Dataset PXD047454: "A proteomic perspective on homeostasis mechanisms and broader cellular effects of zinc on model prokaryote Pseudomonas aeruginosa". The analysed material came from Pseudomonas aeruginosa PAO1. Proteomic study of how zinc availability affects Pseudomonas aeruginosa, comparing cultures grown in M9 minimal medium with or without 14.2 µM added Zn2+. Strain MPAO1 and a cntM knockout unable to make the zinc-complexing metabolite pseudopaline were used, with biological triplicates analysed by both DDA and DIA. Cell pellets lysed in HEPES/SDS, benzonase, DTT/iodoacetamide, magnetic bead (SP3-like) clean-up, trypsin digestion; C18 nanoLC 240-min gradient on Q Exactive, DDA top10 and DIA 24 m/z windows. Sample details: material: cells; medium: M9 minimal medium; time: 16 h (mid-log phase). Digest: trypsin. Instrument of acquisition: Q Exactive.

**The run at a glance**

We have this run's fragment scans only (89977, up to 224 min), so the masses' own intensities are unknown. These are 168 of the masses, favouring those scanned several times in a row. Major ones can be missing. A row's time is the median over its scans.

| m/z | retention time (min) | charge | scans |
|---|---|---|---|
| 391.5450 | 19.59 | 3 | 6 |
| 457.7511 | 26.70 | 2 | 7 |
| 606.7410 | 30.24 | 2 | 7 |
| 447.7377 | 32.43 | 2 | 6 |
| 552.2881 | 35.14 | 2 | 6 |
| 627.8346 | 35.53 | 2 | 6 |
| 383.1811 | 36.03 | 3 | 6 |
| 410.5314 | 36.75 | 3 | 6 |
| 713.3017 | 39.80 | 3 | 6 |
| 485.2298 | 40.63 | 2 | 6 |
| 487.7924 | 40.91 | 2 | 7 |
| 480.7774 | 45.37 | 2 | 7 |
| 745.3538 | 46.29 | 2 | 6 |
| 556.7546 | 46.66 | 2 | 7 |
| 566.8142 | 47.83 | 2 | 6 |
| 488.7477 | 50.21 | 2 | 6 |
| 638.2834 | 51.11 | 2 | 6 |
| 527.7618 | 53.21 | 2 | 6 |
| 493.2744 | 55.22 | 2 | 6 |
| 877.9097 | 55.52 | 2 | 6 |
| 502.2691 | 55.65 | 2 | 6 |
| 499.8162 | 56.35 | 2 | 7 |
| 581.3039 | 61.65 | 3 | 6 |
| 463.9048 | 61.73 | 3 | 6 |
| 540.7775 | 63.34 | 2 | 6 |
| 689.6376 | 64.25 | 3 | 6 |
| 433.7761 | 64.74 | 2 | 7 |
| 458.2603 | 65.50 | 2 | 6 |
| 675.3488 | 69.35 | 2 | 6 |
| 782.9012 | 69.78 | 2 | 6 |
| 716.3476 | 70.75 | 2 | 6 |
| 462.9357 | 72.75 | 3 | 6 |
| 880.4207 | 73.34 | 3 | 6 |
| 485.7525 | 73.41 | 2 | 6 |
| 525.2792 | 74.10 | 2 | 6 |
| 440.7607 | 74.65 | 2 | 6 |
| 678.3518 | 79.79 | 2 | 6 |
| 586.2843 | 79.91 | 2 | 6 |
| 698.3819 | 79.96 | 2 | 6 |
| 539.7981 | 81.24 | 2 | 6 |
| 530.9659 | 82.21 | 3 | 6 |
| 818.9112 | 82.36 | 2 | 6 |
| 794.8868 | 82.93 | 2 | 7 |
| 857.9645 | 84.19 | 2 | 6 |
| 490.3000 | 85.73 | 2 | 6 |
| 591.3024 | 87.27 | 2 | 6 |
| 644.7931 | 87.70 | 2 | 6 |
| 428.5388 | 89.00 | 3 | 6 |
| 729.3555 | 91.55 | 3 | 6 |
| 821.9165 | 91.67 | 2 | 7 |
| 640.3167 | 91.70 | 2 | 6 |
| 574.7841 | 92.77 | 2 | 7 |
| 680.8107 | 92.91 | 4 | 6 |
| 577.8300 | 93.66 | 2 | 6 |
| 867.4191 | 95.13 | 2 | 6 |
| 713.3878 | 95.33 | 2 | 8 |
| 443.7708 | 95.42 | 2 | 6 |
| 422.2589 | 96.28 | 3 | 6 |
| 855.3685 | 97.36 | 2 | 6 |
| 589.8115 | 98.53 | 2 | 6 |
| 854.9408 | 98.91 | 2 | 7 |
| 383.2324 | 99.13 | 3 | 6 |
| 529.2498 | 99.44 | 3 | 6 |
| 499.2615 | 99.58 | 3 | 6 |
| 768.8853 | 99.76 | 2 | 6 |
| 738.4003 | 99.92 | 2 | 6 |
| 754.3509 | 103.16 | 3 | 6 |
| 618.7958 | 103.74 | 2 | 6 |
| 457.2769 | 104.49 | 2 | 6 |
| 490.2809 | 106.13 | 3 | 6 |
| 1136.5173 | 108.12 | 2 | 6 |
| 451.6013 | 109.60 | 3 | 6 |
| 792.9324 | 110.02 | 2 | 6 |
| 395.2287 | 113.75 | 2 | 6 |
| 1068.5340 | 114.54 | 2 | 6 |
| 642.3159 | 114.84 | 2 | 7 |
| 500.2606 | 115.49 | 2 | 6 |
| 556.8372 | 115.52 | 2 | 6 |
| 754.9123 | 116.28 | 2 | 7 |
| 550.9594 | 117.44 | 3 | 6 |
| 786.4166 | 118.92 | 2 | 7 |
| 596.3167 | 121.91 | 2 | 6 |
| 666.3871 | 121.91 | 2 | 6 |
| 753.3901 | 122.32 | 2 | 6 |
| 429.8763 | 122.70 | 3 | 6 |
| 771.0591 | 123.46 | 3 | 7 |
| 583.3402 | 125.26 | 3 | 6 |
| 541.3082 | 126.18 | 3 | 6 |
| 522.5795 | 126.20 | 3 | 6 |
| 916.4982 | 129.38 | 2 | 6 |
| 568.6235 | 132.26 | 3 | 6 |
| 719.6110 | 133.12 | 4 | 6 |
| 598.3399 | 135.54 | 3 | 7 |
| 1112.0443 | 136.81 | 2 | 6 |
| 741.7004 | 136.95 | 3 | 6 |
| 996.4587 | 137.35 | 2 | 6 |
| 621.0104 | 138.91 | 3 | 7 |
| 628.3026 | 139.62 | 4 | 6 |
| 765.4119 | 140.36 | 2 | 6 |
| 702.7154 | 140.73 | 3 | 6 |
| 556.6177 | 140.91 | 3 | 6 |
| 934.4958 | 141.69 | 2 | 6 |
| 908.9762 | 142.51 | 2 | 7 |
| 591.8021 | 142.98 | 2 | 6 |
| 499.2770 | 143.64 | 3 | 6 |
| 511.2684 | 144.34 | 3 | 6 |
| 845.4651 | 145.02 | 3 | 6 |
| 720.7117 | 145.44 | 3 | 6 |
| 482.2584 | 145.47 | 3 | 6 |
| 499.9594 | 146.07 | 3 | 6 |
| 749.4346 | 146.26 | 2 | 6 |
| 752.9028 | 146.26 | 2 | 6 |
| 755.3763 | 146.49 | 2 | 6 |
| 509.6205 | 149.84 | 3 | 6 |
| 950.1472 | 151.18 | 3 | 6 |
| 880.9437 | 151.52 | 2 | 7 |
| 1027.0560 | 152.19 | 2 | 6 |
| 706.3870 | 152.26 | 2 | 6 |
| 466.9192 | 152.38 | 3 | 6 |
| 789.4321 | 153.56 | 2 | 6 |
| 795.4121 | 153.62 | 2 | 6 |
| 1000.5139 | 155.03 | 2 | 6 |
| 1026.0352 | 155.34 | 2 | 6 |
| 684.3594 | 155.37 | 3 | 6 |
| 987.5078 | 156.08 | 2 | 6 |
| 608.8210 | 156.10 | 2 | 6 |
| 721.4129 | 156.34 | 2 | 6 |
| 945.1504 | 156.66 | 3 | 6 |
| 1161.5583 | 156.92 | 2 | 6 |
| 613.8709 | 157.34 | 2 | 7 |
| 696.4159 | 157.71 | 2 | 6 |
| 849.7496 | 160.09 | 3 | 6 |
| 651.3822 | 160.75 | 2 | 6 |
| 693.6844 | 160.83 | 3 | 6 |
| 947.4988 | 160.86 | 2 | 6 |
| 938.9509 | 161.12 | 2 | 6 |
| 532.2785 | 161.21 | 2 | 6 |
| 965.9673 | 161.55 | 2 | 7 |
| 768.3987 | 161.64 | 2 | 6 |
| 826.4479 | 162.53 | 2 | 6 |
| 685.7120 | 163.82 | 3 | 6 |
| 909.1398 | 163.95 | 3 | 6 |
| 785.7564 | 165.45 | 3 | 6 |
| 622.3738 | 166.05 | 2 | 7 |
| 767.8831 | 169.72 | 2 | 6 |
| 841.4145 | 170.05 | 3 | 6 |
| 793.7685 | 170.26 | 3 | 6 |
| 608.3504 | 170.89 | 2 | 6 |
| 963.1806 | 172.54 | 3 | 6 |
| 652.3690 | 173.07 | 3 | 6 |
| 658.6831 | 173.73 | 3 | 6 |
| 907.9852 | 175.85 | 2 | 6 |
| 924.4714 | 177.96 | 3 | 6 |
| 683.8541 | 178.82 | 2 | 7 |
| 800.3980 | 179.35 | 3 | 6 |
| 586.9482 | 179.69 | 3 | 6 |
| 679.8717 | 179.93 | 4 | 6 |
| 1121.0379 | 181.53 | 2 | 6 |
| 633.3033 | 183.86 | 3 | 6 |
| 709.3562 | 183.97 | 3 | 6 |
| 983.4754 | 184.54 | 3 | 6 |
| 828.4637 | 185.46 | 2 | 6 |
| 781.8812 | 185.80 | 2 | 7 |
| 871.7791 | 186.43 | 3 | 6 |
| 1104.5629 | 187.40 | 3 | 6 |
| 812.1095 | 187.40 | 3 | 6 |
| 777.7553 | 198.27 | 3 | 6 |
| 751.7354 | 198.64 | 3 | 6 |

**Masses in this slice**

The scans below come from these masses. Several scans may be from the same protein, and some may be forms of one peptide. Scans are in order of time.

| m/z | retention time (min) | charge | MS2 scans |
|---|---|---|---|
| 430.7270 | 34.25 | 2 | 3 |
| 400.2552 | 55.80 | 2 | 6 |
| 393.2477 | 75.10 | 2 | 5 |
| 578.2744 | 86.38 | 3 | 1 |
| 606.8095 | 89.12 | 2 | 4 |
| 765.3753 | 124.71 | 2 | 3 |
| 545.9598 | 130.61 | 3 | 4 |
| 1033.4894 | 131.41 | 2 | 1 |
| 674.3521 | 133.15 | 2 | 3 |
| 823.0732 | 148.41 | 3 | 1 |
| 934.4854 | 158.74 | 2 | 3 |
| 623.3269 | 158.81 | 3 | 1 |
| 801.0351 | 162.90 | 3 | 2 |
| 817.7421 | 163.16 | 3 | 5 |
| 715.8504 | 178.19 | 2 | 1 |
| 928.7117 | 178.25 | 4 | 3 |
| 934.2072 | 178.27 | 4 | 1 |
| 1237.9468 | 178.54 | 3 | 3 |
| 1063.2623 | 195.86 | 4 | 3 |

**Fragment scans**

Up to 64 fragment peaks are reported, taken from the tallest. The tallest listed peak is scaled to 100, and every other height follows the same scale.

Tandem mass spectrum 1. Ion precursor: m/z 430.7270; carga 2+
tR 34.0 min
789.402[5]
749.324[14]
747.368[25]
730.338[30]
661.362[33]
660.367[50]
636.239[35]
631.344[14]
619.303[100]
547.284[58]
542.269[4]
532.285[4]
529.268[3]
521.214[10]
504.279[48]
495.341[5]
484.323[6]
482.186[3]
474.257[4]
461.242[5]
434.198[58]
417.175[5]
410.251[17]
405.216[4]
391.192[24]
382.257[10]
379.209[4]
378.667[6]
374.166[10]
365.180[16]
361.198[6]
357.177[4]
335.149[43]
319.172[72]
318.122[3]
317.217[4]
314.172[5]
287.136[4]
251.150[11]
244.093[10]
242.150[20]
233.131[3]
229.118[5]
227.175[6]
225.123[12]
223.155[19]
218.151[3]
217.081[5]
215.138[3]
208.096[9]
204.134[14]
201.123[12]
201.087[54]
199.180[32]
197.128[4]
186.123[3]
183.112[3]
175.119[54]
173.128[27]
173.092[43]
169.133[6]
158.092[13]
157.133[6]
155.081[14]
Candidate peptides:
1) AEIIDGSR (prob. 0.95)
Source protein: Phosphoribosylformylglycinamidine cyclo-ligase (purM, Q9I513)
Fragment annotation: {"y(3)": 319.172, "y(4)": 434.198, "y(5)": 547.284, "b(2)": 201.087, "y(1)": 175.119, "y(6)": 660.367, "a(2)": 173.092, "y(1)-NH3": 158.092, "b(3)": 314.172, "y(4)-NH3": 417.175, "y(7)": 789.402, "y(5)-H2O": 529.268}

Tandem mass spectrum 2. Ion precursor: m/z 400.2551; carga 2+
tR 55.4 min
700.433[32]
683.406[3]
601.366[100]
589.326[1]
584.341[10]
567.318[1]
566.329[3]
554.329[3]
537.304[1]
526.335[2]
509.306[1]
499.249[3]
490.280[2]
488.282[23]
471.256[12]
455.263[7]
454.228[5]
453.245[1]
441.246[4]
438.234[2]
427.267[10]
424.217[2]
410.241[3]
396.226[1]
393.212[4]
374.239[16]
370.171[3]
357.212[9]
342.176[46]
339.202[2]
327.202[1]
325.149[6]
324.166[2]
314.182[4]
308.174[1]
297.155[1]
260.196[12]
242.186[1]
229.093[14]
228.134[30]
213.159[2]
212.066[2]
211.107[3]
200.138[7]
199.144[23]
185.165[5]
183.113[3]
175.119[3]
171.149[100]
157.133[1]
Candidate peptides:
1) VVLNNLK (prob. 0.99)
Source protein: Phosphoribosylformylglycinamidine cyclo-ligase (purM, Q9I513)
Fragment annotation: {"y(5)": 601.366, "a(2)": 171.149, "int(LNN)": 342.176, "y(6)": 700.433, "int(LN)": 228.134, "b(2)": 199.144, "y(4)": 488.282, "y(3)": 374.239, "int(NN)": 229.093, "y(2)": 260.196, "y(4)-NH3": 471.256, "y(5)-NH3": 584.341, "y(3)-NH3": 357.212, "int(LN-CO)": 200.138, "int(LNNL)": 455.263, "int(VL-CO)": 185.165, "int(VLNN)": 441.246, "y(6)-NH3": 683.406, "int(VL)": 213.159, "int(VLN)": 327.202, "y(2)-H2O": 242.186}

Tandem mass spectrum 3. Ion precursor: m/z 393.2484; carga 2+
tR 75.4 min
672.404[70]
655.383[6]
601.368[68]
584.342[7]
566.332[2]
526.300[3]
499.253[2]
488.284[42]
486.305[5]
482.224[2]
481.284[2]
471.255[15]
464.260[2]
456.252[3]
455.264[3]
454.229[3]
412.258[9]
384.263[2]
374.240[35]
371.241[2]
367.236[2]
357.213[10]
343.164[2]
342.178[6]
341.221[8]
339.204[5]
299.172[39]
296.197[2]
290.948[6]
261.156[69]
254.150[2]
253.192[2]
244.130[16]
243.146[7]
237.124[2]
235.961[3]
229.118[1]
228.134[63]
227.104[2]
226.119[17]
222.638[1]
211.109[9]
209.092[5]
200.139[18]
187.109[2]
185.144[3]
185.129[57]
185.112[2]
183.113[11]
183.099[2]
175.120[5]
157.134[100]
Candidate peptides:
1) LALNLNK (prob. 0.99)
Source protein: Phosphoribosylformylglycinamidine cyclo-ligase (purM, Q9I513)
Fragment annotation: {"a(2)": 157.134, "y(6)": 672.404, "y(2)": 261.156, "y(5)": 601.368, "int(LN)": 228.134, "b(2)": 185.129, "y(4)": 488.284, "int(ALN)": 299.172, "y(3)": 374.240, "int(LN-CO)": 200.139, "y(2)-NH3": 244.130, "y(4)-NH3": 471.255, "y(3)-NH3": 357.213, "b(4)": 412.258, "int(LNL)": 341.221, "y(5)-NH3": 584.342, "y(2)-H2O": 243.146, "y(6)-NH3": 655.383, "int(NLN)": 342.178, "int(LNLN)": 455.264, "a(4)": 384.263}

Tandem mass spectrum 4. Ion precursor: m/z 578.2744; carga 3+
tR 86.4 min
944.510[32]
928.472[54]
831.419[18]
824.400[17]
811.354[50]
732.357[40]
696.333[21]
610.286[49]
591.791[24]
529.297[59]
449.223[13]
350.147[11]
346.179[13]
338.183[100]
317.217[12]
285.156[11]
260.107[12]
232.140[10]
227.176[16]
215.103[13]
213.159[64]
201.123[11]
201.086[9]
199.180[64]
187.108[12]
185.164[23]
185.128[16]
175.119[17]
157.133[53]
Candidate peptides:
1) EHTEIVNVDSGVDYR (prob. 0.90)
Source protein: Cell division protein ZapE (zapE, Q9HVX7)
Fragment annotation: {"y(2)": 338.183, "y(7)": 811.354, "b(5)": 610.286, "y(6)": 696.333, "y(1)": 175.119, "b(6)-H2O++": 346.179, "b(3)-H2O": 350.147}

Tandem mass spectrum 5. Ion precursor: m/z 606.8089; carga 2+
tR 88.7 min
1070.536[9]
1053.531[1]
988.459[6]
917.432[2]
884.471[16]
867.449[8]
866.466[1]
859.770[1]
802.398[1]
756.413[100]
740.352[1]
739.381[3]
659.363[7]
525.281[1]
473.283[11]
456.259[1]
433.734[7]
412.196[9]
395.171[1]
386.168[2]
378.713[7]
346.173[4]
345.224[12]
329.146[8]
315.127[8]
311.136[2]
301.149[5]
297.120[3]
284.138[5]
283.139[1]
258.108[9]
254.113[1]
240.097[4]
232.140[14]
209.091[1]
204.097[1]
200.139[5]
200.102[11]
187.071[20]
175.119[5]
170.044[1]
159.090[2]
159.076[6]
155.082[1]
Candidate peptides:
1) AAGEQPWQIGR (prob. 0.99)
Source protein: Phosphoribosylformylglycinamidine cyclo-ligase (purM, Q9I513)
Fragment annotation: {"y(6)": 756.413, "int(GE)": 187.071, "y(7)": 884.471, "y(2)": 232.140, "y(3)": 345.224, "b(3)": 200.102, "y(4)": 473.283, "int(QPW)": 412.196, "int(EQ)": 258.108, "y(9)": 1070.536, "b(4)": 329.146, "int(GEQ)": 315.127, "y(7)-NH3": 867.449, "y(5)": 659.363, "y(6)++": 378.713, "int(GE-CO)": 159.076, "a(4)": 301.149, "y(1)": 175.119, "int(PW)": 284.138, "int(EQ-H2O)": 240.097, "y(6)-NH3": 739.381, "int(GEQ-H2O)": 297.120, "int(AGEQ)": 386.168, "immonium W": 159.090, "b(4)-H2O": 311.136, "y(4)-NH3": 456.259, "int(PWQI)": 525.281}

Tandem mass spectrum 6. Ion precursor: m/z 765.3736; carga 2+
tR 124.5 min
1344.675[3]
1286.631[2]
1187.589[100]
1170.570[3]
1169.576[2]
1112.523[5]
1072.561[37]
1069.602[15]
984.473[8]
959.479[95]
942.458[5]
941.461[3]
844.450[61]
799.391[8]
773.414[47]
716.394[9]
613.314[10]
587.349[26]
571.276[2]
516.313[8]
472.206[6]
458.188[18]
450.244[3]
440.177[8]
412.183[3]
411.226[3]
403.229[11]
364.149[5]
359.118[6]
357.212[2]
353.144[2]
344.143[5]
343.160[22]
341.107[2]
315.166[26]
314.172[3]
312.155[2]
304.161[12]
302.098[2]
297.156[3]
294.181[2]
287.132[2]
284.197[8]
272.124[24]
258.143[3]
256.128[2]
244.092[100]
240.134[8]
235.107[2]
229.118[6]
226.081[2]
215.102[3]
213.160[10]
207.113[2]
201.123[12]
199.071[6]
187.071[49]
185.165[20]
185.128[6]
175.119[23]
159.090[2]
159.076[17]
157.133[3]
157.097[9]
Candidate peptides:
1) DAGVDIDAGEALVER (prob. 0.99)
Source protein: Phosphoribosylformylglycinamidine cyclo-ligase (purM, Q9I513)
Fragment annotation: {"b(3)": 244.092, "y(11)": 1187.589, "y(9)": 959.479, "y(8)": 844.450, "b(2)": 187.071, "y(7)": 773.414, "y(10)": 1072.561, "a(4)": 315.166, "y(5)": 587.349, "int(GVD)": 272.124, "y(1)": 175.119, "b(4)": 343.160, "b(5)": 458.188, "a(2)": 159.076, "int(DI-CO)": 201.123, "y(2)": 304.161, "y(3)": 403.229, "int(GV)": 157.097, "y(6)": 716.394, "y(4)": 516.313, "b(5)-H2O": 440.177, "int(DI)": 229.118, "int(AL)": 185.128, "y(9)-NH3": 942.458, "int(DID)": 344.143, "y(9)-H2O": 941.461, "int(EAL)": 314.172, "int(AL-CO)": 157.133, "int(VD)": 215.102, "y(11)-NH3": 1170.570, "y(2)-NH3": 287.132, "b(3)-H2O": 226.081, "y(11)-H2O": 1169.576, "b(6)": 571.276}
Likely co-fragmented peptide: IVALEKPSSQEQGQWYFQR, 3+, precursor 765.39. Ions: b(2) 213.160, b(3) 284.197, y(3) 450.244, y(5) 799.391, y(7) 984.473, y(8) 1112.523

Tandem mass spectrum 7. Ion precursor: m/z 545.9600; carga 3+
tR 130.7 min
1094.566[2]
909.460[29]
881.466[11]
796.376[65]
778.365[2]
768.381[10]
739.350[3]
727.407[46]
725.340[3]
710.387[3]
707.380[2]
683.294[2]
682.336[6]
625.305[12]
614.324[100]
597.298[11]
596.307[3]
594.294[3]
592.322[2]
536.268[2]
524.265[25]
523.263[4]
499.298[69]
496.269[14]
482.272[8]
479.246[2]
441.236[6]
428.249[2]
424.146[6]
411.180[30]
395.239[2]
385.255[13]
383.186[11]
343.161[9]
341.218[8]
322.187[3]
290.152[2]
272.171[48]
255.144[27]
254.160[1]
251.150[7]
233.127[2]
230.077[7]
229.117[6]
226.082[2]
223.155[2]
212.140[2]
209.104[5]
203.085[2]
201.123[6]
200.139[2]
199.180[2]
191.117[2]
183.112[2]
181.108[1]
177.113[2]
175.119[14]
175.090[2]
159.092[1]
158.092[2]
Candidate peptides:
1) AMAHITGGGLLDNIPR (prob. 0.99)
Source protein: Phosphoribosylformylglycinamidine cyclo-ligase (purM, Q9I513)
Fragment annotation: {"y(5)": 614.324, "y(4)": 499.298, "b(9)": 796.376, "y(2)": 272.171, "y(6)": 727.407, "b(4)": 411.180, "b(10)": 909.460, "y(2)-NH3": 255.144, "b(5)": 524.265, "y(1)": 175.119, "a(5)": 496.269, "y(3)": 385.255, "b(6)": 625.305, "a(4)": 383.186, "y(5)-NH3": 597.298, "a(10)": 881.466, "a(9)": 768.381, "int(LDN)": 343.161, "y(4)-NH3": 482.272, "int(GGLL)": 341.218, "int(DN)": 230.077, "int(HI)": 251.150, "b(7)": 682.336, "int(LD)": 229.117, "int(LD-CO)": 201.123, "int(AH)": 209.104, "int(AHI)": 322.187, "b(8)": 739.350, "y(6)-NH3": 710.387, "b(9)-H2O": 778.365, "int(HI-CO)": 223.155, "y(1)-NH3": 158.092, "a(2)": 175.090, "b(2)": 203.085, "y(2)-H2O": 254.160, "int(AH-CO)": 181.108}

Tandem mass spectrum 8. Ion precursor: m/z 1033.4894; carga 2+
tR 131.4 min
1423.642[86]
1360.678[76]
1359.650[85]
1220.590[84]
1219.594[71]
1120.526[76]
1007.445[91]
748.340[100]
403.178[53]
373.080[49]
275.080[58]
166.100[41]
Candidate peptides:
1) VLNC(cam)GVGM(ox)VIC(cam)VAQSDAEK (prob. 0.90)
Source protein: Phosphoribosylformylglycinamidine cyclo-ligase (purM, Q9I513)
Fragment annotation: {"y(7)": 748.340, "y(9)": 1007.445, "y(13)": 1423.642, "y(13)-CH4SO": 1359.650, "y(11) iso1": 1220.590, "y(10)": 1120.526, "y(11)": 1219.594, "int(NC(cam))": 275.080}

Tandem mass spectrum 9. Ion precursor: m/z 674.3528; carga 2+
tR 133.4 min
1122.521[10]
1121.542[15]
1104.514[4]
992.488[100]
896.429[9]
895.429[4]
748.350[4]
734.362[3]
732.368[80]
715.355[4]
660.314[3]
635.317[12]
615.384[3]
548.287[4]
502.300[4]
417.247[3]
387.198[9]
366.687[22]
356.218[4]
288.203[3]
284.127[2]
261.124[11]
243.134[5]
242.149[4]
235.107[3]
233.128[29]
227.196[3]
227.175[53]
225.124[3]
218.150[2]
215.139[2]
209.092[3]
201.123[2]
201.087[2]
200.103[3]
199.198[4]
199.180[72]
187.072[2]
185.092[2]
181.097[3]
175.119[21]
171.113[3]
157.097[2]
Candidate peptides:
1) LLEPYPSMLER (prob. 0.99)
Source protein: Histidine kinase (PA4961, Q9HUK4)
Fragment annotation: {"y(8)": 992.488, "y(6)": 732.368, "a(2)": 199.180, "b(2)": 227.175, "int(PY-CO)": 233.128, "y(6)++": 366.687, "y(1)": 175.119, "y(9)": 1121.542, "y(5)": 635.317, "int(PY)": 261.124, "int(LE)": 243.134, "b(3)": 356.218, "y(4)": 548.287, "y(6)-NH3": 715.355, "y(9)-NH3": 1104.514, "y(7)": 895.429, "y(3)": 417.247, "int(LE-H2O)": 225.124, "int(LE-CO)": 215.139, "int(PS)": 185.092, "int(PS-CO)": 157.097}

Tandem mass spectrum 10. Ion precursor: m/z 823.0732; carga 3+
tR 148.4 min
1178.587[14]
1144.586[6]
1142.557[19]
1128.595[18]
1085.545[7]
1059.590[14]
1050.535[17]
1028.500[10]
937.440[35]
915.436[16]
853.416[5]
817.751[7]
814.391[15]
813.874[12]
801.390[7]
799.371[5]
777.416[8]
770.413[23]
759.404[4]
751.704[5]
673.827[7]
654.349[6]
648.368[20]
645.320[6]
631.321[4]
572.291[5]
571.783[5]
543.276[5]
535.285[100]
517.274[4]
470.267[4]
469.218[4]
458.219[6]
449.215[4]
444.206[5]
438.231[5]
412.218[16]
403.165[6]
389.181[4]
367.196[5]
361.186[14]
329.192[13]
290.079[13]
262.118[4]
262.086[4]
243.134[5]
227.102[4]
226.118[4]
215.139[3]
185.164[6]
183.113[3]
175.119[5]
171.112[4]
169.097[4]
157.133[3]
Candidate peptides:
1) TARPEVM(ox)GGLGGFGALC(cam)EIPAGYK (prob. 0.99)
Source protein: Phosphoribosylformylglycinamidine cyclo-ligase (purM, Q9I513)
Fragment annotation: {"y(5)": 535.285, "y(8)": 937.440, "y(6)": 648.368, "b(12)": 1142.557, "y(9)": 1050.535, "b(9)": 915.436, "y(11)": 1178.587, "int(C(cam)E)": 290.079, "b(3)": 329.192, "b(10)": 1028.500, "y(7)": 777.416, "b(7)": 801.390, "b(14)++": 673.827, "b(11)": 1085.545, "int(LC(cam)E)": 403.165, "b(9)++": 458.219, "b(6)": 654.349, "b(13)++": 645.320, "y(4)": 438.231, "b(12)++": 571.783, "b(11)++": 543.276, "int(EI)": 243.134, "y(3)": 367.196, "y(7)-H2O": 759.404, "int(PAGY)": 389.181, "int(PAG)": 226.118, "int(GGF)": 262.118, "int(M(ox)GG)": 262.086, "b(9)-H2O++": 449.215, "int(PE)": 227.102, "y(8)++": 469.218, "int(GL)": 171.112, "int(PA)": 169.097, "int(EI-CO)": 215.139}

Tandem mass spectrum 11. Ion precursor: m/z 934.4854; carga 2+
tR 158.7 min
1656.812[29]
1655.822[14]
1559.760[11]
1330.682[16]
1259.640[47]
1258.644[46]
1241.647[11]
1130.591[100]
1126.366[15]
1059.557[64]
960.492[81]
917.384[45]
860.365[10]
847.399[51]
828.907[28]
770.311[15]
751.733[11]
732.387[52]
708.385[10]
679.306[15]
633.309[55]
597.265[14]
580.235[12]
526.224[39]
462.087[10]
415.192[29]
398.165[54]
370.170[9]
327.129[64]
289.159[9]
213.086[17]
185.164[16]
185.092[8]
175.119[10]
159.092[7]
Candidate peptides:
1) VLPDNAQAVIDVASWNR (prob. 0.99)
Source protein: Phosphoribosylformylglycinamidine cyclo-ligase (purM, Q9I513)
Fragment annotation: {"y(10)": 1130.591, "y(8)": 960.492, "int(PDN)": 327.129, "y(9)": 1059.557, "y(5)": 633.309, "int(PDNA)": 398.165, "y(6)": 732.387, "y(7)": 847.399, "y(11) iso1": 1259.640, "y(11)": 1258.644, "int(PDNAQ)": 526.224, "int(PD)": 213.086, "a(2)": 185.164, "int(PDNAQA)": 597.265, "y(15)": 1655.822, "y(11)-NH3": 1241.647, "y(1)": 175.119, "y(2)": 289.159, "int(PD-CO)": 185.092, "immonium W": 159.092}

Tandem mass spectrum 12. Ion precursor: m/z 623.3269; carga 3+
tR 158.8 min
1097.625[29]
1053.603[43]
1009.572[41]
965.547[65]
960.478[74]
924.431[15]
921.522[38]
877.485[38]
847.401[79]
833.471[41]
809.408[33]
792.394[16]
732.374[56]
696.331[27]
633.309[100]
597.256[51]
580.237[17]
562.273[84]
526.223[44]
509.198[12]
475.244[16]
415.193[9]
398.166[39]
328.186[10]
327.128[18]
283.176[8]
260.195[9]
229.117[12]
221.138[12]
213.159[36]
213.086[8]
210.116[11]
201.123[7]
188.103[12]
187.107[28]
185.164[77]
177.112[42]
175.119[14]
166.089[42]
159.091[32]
Same neutral mass as scan 11, in a different charge state and at about the same time. Shared peaks include that scan's y(1), y(5), y(6), y(7) and y(8).
Candidate peptides:
1) VLPDNAQAVIDVASWNR (prob. 0.99)
Source protein: Phosphoribosylformylglycinamidine cyclo-ligase (purM, Q9I513)
Fragment annotation: {"y(5)": 633.309, "y(4)": 562.273, "y(7)": 847.401, "a(2)": 185.164, "y(8)": 960.478, "y(6)": 732.374, "int(PDNAQA)": 597.256, "int(PDNAQ)": 526.223, "int(PDNA)": 398.166, "b(2)": 213.159, "b(8)": 809.408, "immonium W": 159.091, "int(PDN)": 327.128, "b(8)-NH3": 792.394, "y(3)": 475.244, "y(1)": 175.119, "int(ID)": 229.117, "int(VID)": 328.186, "y(7)-H2O++": 415.193, "int(PD)": 213.086, "int(ID-CO)": 201.123}

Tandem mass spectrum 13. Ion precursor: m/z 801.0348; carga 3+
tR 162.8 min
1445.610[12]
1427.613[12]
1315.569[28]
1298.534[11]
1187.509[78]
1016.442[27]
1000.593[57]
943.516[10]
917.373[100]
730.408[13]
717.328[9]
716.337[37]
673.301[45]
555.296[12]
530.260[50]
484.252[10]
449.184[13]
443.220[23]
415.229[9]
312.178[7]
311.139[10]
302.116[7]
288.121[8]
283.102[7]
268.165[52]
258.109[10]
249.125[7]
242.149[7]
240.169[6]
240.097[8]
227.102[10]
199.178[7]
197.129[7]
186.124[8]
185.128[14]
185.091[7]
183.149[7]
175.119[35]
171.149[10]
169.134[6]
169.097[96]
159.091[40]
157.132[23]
Candidate peptides:
1) PAVFDWLQEQGNVDETEMHR (prob. 0.99)
Source protein: Phosphoribosylformylglycinamidine cyclo-ligase (purM, Q9I513)
Fragment annotation: {"y(7)": 917.373, "b(2)": 169.097, "y(10)": 1187.509, "b(3)": 268.165, "b(5)": 530.260, "y(5)": 673.301, "immonium W": 159.091, "b(6)": 716.337, "y(1)": 175.119, "y(11)": 1315.569, "y(8)": 1016.442, "y(3)": 443.220, "int(FDW)": 449.184, "y(11)-NH3": 1298.534, "int(QE)": 258.109, "b(4)": 415.229, "int(QE-H2O)": 240.097, "y(2)": 312.178, "int(LQ)": 242.149, "a(3)": 240.169}

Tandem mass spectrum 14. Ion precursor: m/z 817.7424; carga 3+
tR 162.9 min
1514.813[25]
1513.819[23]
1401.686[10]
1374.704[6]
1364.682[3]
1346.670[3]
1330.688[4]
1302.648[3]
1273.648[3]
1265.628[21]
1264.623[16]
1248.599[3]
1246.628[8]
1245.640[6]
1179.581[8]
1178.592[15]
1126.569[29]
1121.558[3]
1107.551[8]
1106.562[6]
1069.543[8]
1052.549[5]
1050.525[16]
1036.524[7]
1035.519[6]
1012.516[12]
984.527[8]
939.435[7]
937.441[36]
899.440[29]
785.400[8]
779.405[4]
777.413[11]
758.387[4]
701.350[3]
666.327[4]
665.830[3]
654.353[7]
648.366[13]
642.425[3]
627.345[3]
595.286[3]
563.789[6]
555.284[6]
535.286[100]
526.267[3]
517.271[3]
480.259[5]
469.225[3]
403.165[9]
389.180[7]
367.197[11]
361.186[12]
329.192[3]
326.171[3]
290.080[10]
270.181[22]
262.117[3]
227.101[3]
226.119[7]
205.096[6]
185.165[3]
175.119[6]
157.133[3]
Against scan 10, this peptide measures about 15.99 Da lighter. The peaks in common include that scan's y(3), y(5), y(6), y(7), y(8), y(8)++, y(9) and y(11). Moved by the same mass: that scan's b(7) to 785.400, b(9) to 899.440, b(10) to 1012.516, b(11) to 1069.543, b(12) to 1126.569.
Candidate peptides:
1) TARPEVMGGLGGFGALC(cam)EIPAGYK (prob. 0.99)
Source protein: Phosphoribosylformylglycinamidine cyclo-ligase (purM, Q9I513)
Fragment annotation: {"y(5)": 535.286, "y(8)": 937.441, "b(12)": 1126.569, "b(9)": 899.440, "y(9)": 1050.525, "y(11)": 1178.592, "y(6)": 648.366, "b(10)": 1012.516, "y(3)": 367.197, "y(7)": 777.413, "int(C(cam)E)": 290.080, "b(15)": 1401.686, "int(LC(cam)E)": 403.165, "b(11)": 1069.543, "a(10)": 984.527, "b(7)": 785.400, "b(6)": 654.353, "int(PAG)": 226.119, "int(PAGY)": 389.180, "a(13)": 1245.640, "b(12)++": 563.789, "b(5)": 555.284, "int(GF)": 205.096, "b(14)++ iso1": 666.327, "int(PE)": 227.101, "y(8)++": 469.225, "b(13)": 1273.648, "int(PEV)": 326.171, "y(13)-H2O": 1364.682, "b(14)++": 665.830, "b(15)++": 701.350, "int(GGF)": 262.117, "y(10)": 1121.558, "b(11)-H2O++": 526.267, "b(3)": 329.192}

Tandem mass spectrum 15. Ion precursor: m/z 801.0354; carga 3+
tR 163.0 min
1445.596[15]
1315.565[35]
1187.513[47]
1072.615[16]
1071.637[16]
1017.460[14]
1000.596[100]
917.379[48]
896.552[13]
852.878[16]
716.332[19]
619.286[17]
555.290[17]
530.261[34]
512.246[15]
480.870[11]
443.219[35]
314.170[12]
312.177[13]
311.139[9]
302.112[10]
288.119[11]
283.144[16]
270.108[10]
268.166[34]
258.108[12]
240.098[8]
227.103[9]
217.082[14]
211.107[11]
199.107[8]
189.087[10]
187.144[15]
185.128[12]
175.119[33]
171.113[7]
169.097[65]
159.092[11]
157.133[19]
Same precursor as scan 13 and at about the same time. Shared peaks include that scan's b(3), b(5), y(1), y(2), y(3), y(7), y(10) and y(11).
Candidate peptides:
1) PAVFDWLQEQGNVDETEMHR (prob. 0.99)
Source protein: Phosphoribosylformylglycinamidine cyclo-ligase (purM, Q9I513)
Fragment annotation: {"b(2)": 169.097, "y(7)": 917.379, "y(10)": 1187.513, "y(3)": 443.219, "y(11)": 1315.565, "b(3)": 268.166, "b(5)": 530.261, "y(1)": 175.119, "b(5)-H2O": 512.246, "y(2)": 312.177, "int(QE)": 258.108, "immonium W": 159.092, "int(DW)": 302.112, "int(QE-H2O)": 240.098, "int(AV)": 171.113}

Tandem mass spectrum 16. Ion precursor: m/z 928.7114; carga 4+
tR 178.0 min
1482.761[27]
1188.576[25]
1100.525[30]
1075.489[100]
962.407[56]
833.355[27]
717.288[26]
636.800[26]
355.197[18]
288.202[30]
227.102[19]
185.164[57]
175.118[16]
Candidate peptides:
1) LVPEKPPAPEPEEAPLPQNFDDILLEDDEADLR (prob. 0.60)
Source protein: Histidine kinase (PA4961, Q9HUK4), if the peptide is right
Fragment annotation: {"y(9)": 1075.489, "a(2)": 185.164, "y(8)": 962.407, "y(2)": 288.202, "y(7)": 833.355, "y(10)": 1188.576, "int(PE)": 227.102, "int(PEK)": 355.197, "y(1)": 175.118}

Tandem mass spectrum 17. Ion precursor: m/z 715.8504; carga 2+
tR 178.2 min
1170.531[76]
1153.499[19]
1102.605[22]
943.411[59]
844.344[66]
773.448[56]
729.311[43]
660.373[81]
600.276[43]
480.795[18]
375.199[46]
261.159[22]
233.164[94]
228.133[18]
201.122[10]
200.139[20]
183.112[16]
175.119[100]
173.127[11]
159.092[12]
Candidate peptides:
1) FINLVDEFYDR (prob. 0.99)
Source protein: Cell division protein ZapE (zapE, Q9HVX7)
Fragment annotation: {"y(1)": 175.119, "a(2)": 233.164, "y(9)": 1170.531, "y(6)": 844.344, "y(7)": 943.411, "b(3)": 375.199, "y(5)": 729.311, "y(4)": 600.276, "b(2)": 261.159, "int(IN-CO)": 200.139, "y(9)-NH3": 1153.499, "int(IN)": 228.133}

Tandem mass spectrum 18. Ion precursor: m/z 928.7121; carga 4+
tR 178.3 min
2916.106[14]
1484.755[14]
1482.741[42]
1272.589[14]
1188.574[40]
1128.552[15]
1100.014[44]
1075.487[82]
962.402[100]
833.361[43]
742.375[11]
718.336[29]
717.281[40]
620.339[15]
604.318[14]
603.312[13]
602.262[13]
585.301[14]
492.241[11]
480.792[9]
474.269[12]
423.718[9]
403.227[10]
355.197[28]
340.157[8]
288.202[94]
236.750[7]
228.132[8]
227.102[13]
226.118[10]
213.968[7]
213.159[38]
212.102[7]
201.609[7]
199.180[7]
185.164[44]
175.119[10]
Candidate peptides:
1) LVPEKPPAPEPEEAPLPQNFDDILLEDDEADLR (prob. 0.90)
Source protein: Histidine kinase (PA4961, Q9HUK4)
Fragment annotation: {"y(8)": 962.402, "y(2)": 288.202, "y(9)": 1075.487, "a(2)": 185.164, "y(7)": 833.361, "y(10)": 1188.574, "int(PQNFDD)": 717.281, "b(2)": 213.159, "y(6)": 718.336, "int(PEK)": 355.197, "int(PEKPPA)": 620.339, "b(14)": 1484.755, "y(5)-H2O": 585.301, "y(5)": 603.312, "int(PE)": 227.102, "y(4)": 474.269, "int(PPAPE)": 492.241, "y(3)": 403.227, "int(PQ)": 226.118, "y(1)": 175.119}

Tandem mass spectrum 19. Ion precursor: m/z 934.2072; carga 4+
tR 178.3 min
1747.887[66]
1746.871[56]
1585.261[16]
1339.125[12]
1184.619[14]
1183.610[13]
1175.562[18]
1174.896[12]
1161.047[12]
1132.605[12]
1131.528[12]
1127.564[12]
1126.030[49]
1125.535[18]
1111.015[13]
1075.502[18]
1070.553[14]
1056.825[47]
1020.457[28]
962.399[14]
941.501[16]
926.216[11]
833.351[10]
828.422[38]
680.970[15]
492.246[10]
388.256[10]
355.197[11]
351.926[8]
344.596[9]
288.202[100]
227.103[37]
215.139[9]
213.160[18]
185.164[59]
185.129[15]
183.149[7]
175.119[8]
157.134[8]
Candidate peptides:
1) LVPEKPPAPEPEEAPLPQNFDDILLEDDEADLR and a sodium ion in place of a proton (+21.982 Da), position not fixed by the fragments (prob. 0.40)
Source protein: Histidine kinase (PA4961, Q9HUK4), if the peptide is right
Fragment annotation: {"y(2)": 288.202, "a(2)": 185.164, "y(17)++": 1020.457, "y(9)": 1075.502, "y(19)++": 1125.535, "b(2)": 213.160, "y(8)": 962.399, "y(20)++": 1161.047, "int(PEK)": 355.197, "y(7)": 833.351, "int(PPAPE)": 492.246, "y(1)": 175.119}

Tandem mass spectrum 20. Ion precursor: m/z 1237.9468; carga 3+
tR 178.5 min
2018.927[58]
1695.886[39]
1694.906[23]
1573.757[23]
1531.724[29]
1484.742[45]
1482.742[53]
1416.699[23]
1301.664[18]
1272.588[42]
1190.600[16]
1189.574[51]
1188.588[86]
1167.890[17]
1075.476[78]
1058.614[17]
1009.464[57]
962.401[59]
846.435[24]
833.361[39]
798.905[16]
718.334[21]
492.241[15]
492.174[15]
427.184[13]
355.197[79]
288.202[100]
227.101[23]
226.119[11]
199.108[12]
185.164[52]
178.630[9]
Same neutral mass as scan 18, in a different charge state and at about the same time. Shared peaks include scan 18's b(14), y(2), y(6), y(7), y(8), y(9) and y(10).
Candidate peptides:
1) LVPEKPPAPEPEEAPLPQNFDDILLEDDEADLR (prob. 0.90)
Source protein: Histidine kinase (PA4961, Q9HUK4)
Fragment annotation: {"y(2)": 288.202, "y(10)": 1188.588, "int(PEK)": 355.197, "y(9)": 1075.476, "y(8)": 962.401, "y(17)++": 1009.464, "a(2)": 185.164, "b(14)": 1484.742, "y(7)": 833.361, "y(13)": 1531.724, "int(PE)": 227.101, "y(12)": 1416.699, "b(16)": 1694.906, "y(6)": 718.334, "y(11)": 1301.664, "int(PPAPE)": 492.241, "int(NFDD)": 492.174, "int(PEEA)": 427.184, "int(PE-CO)": 199.108, "int(PQ)": 226.119}

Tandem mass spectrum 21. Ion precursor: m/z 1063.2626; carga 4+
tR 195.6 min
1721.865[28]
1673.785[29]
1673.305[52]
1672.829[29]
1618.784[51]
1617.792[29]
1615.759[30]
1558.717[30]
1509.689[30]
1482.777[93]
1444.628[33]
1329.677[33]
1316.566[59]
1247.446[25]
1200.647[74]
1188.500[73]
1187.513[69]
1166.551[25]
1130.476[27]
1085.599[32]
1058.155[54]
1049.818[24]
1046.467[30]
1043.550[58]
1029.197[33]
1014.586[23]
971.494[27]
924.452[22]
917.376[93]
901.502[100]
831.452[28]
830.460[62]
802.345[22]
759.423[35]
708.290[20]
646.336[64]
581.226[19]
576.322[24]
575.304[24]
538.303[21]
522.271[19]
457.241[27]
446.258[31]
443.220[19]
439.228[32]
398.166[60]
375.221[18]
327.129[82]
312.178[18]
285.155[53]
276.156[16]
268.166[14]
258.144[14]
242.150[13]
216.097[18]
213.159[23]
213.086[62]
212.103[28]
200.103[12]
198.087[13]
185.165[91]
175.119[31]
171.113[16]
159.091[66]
Compared with scan 15, the neutral mass is about 1848.94 Da heavier. Recurring here: that scan's y(1), y(2), y(3), y(7) and y(10).
Candidate peptides:
1) VLPDNAQAVIDVASWNRPAVFDWLQEQGNVDETEMHR (prob. 0.90)
Source protein: Phosphoribosylformylglycinamidine cyclo-ligase (purM, Q9I513)
Fragment annotation: {"y(7)": 917.376, "a(2)": 185.165, "int(PDN)": 327.129, "y(10)": 1187.513, "immonium W": 159.091, "int(PDNA)": 398.166, "y(12)": 1444.628, "y(1)": 175.119, "b(29)++": 1617.792, "y(9)": 1130.476, "b(2)": 213.159, "y(6)": 802.345, "y(3)": 443.220, "y(2)": 312.178, "int(PAV)": 268.166, "int(VAS)": 258.144}

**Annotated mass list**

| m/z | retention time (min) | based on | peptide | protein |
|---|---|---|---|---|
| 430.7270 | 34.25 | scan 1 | AEIIDGSR | purM |
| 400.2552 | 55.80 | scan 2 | VVLNNLK | purM |
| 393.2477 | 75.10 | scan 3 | LALNLNK | purM |
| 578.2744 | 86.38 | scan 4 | EHTEIVNVDSGVDYR | zapE |
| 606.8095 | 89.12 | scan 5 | AAGEQPWQIGR | purM |
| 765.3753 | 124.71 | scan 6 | DAGVDIDAGEALVER | purM |
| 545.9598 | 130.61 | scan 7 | AMAHITGGGLLDNIPR | purM |
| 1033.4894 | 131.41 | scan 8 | VLNC(cam)GVGM(ox)VIC(cam)VAQSDAEK | purM |
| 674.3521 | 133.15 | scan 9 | LLEPYPSMLER | Histidine kinase (Q9HUK4) |
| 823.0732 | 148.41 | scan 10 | TARPEVM(ox)GGLGGFGALC(cam)EIPAGYK | purM |
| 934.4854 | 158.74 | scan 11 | VLPDNAQAVIDVASWNR | purM |
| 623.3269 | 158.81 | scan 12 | VLPDNAQAVIDVASWNR | purM |
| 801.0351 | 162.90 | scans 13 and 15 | PAVFDWLQEQGNVDETEMHR | purM |
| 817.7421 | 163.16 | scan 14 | TARPEVMGGLGGFGALC(cam)EIPAGYK | purM |
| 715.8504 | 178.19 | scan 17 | FINLVDEFYDR | zapE |
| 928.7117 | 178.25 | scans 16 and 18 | LVPEKPPAPEPEEAPLPQNFDDILLEDDEADLR | Histidine kinase (Q9HUK4) |
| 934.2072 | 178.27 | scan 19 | LVPEKPPAPEPEEAPLPQNFDDILLEDDEADLR plus a sodium ion in place of a proton (+21.982 Da), site not determined (only a guess) | Histidine kinase (Q9HUK4), if the peptide is right |
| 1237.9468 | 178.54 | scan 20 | LVPEKPPAPEPEEAPLPQNFDDILLEDDEADLR | Histidine kinase (Q9HUK4) |
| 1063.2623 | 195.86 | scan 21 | VLPDNAQAVIDVASWNRPAVFDWLQEQGNVDETEMHR | purM |

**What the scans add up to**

- Scans 1, 2, 3, 5, 6, 7, 8, 10, 11, 12, 13, 14, 15 and 21: 11 peptides of Phosphoribosylformylglycinamidine cyclo-ligase (purM, Q9I513). These scans cover residues 12-26, 34-57, 74-80, 168-175, 246-317, 324-334 and 345-351 of its 353 residues.
- Scans 4 and 17: 2 peptides of Cell division protein ZapE (zapE, Q9HVX7). These scans cover residues 188-202 and 307-317 of its 364 residues.
- Scans 9, 18 and 20: 2 peptides of Histidine kinase (PA4961, Q9HUK4). These scans cover residues 228-260 and 491-501 of its 512 residues. Scans 16 and 19 may belong here too.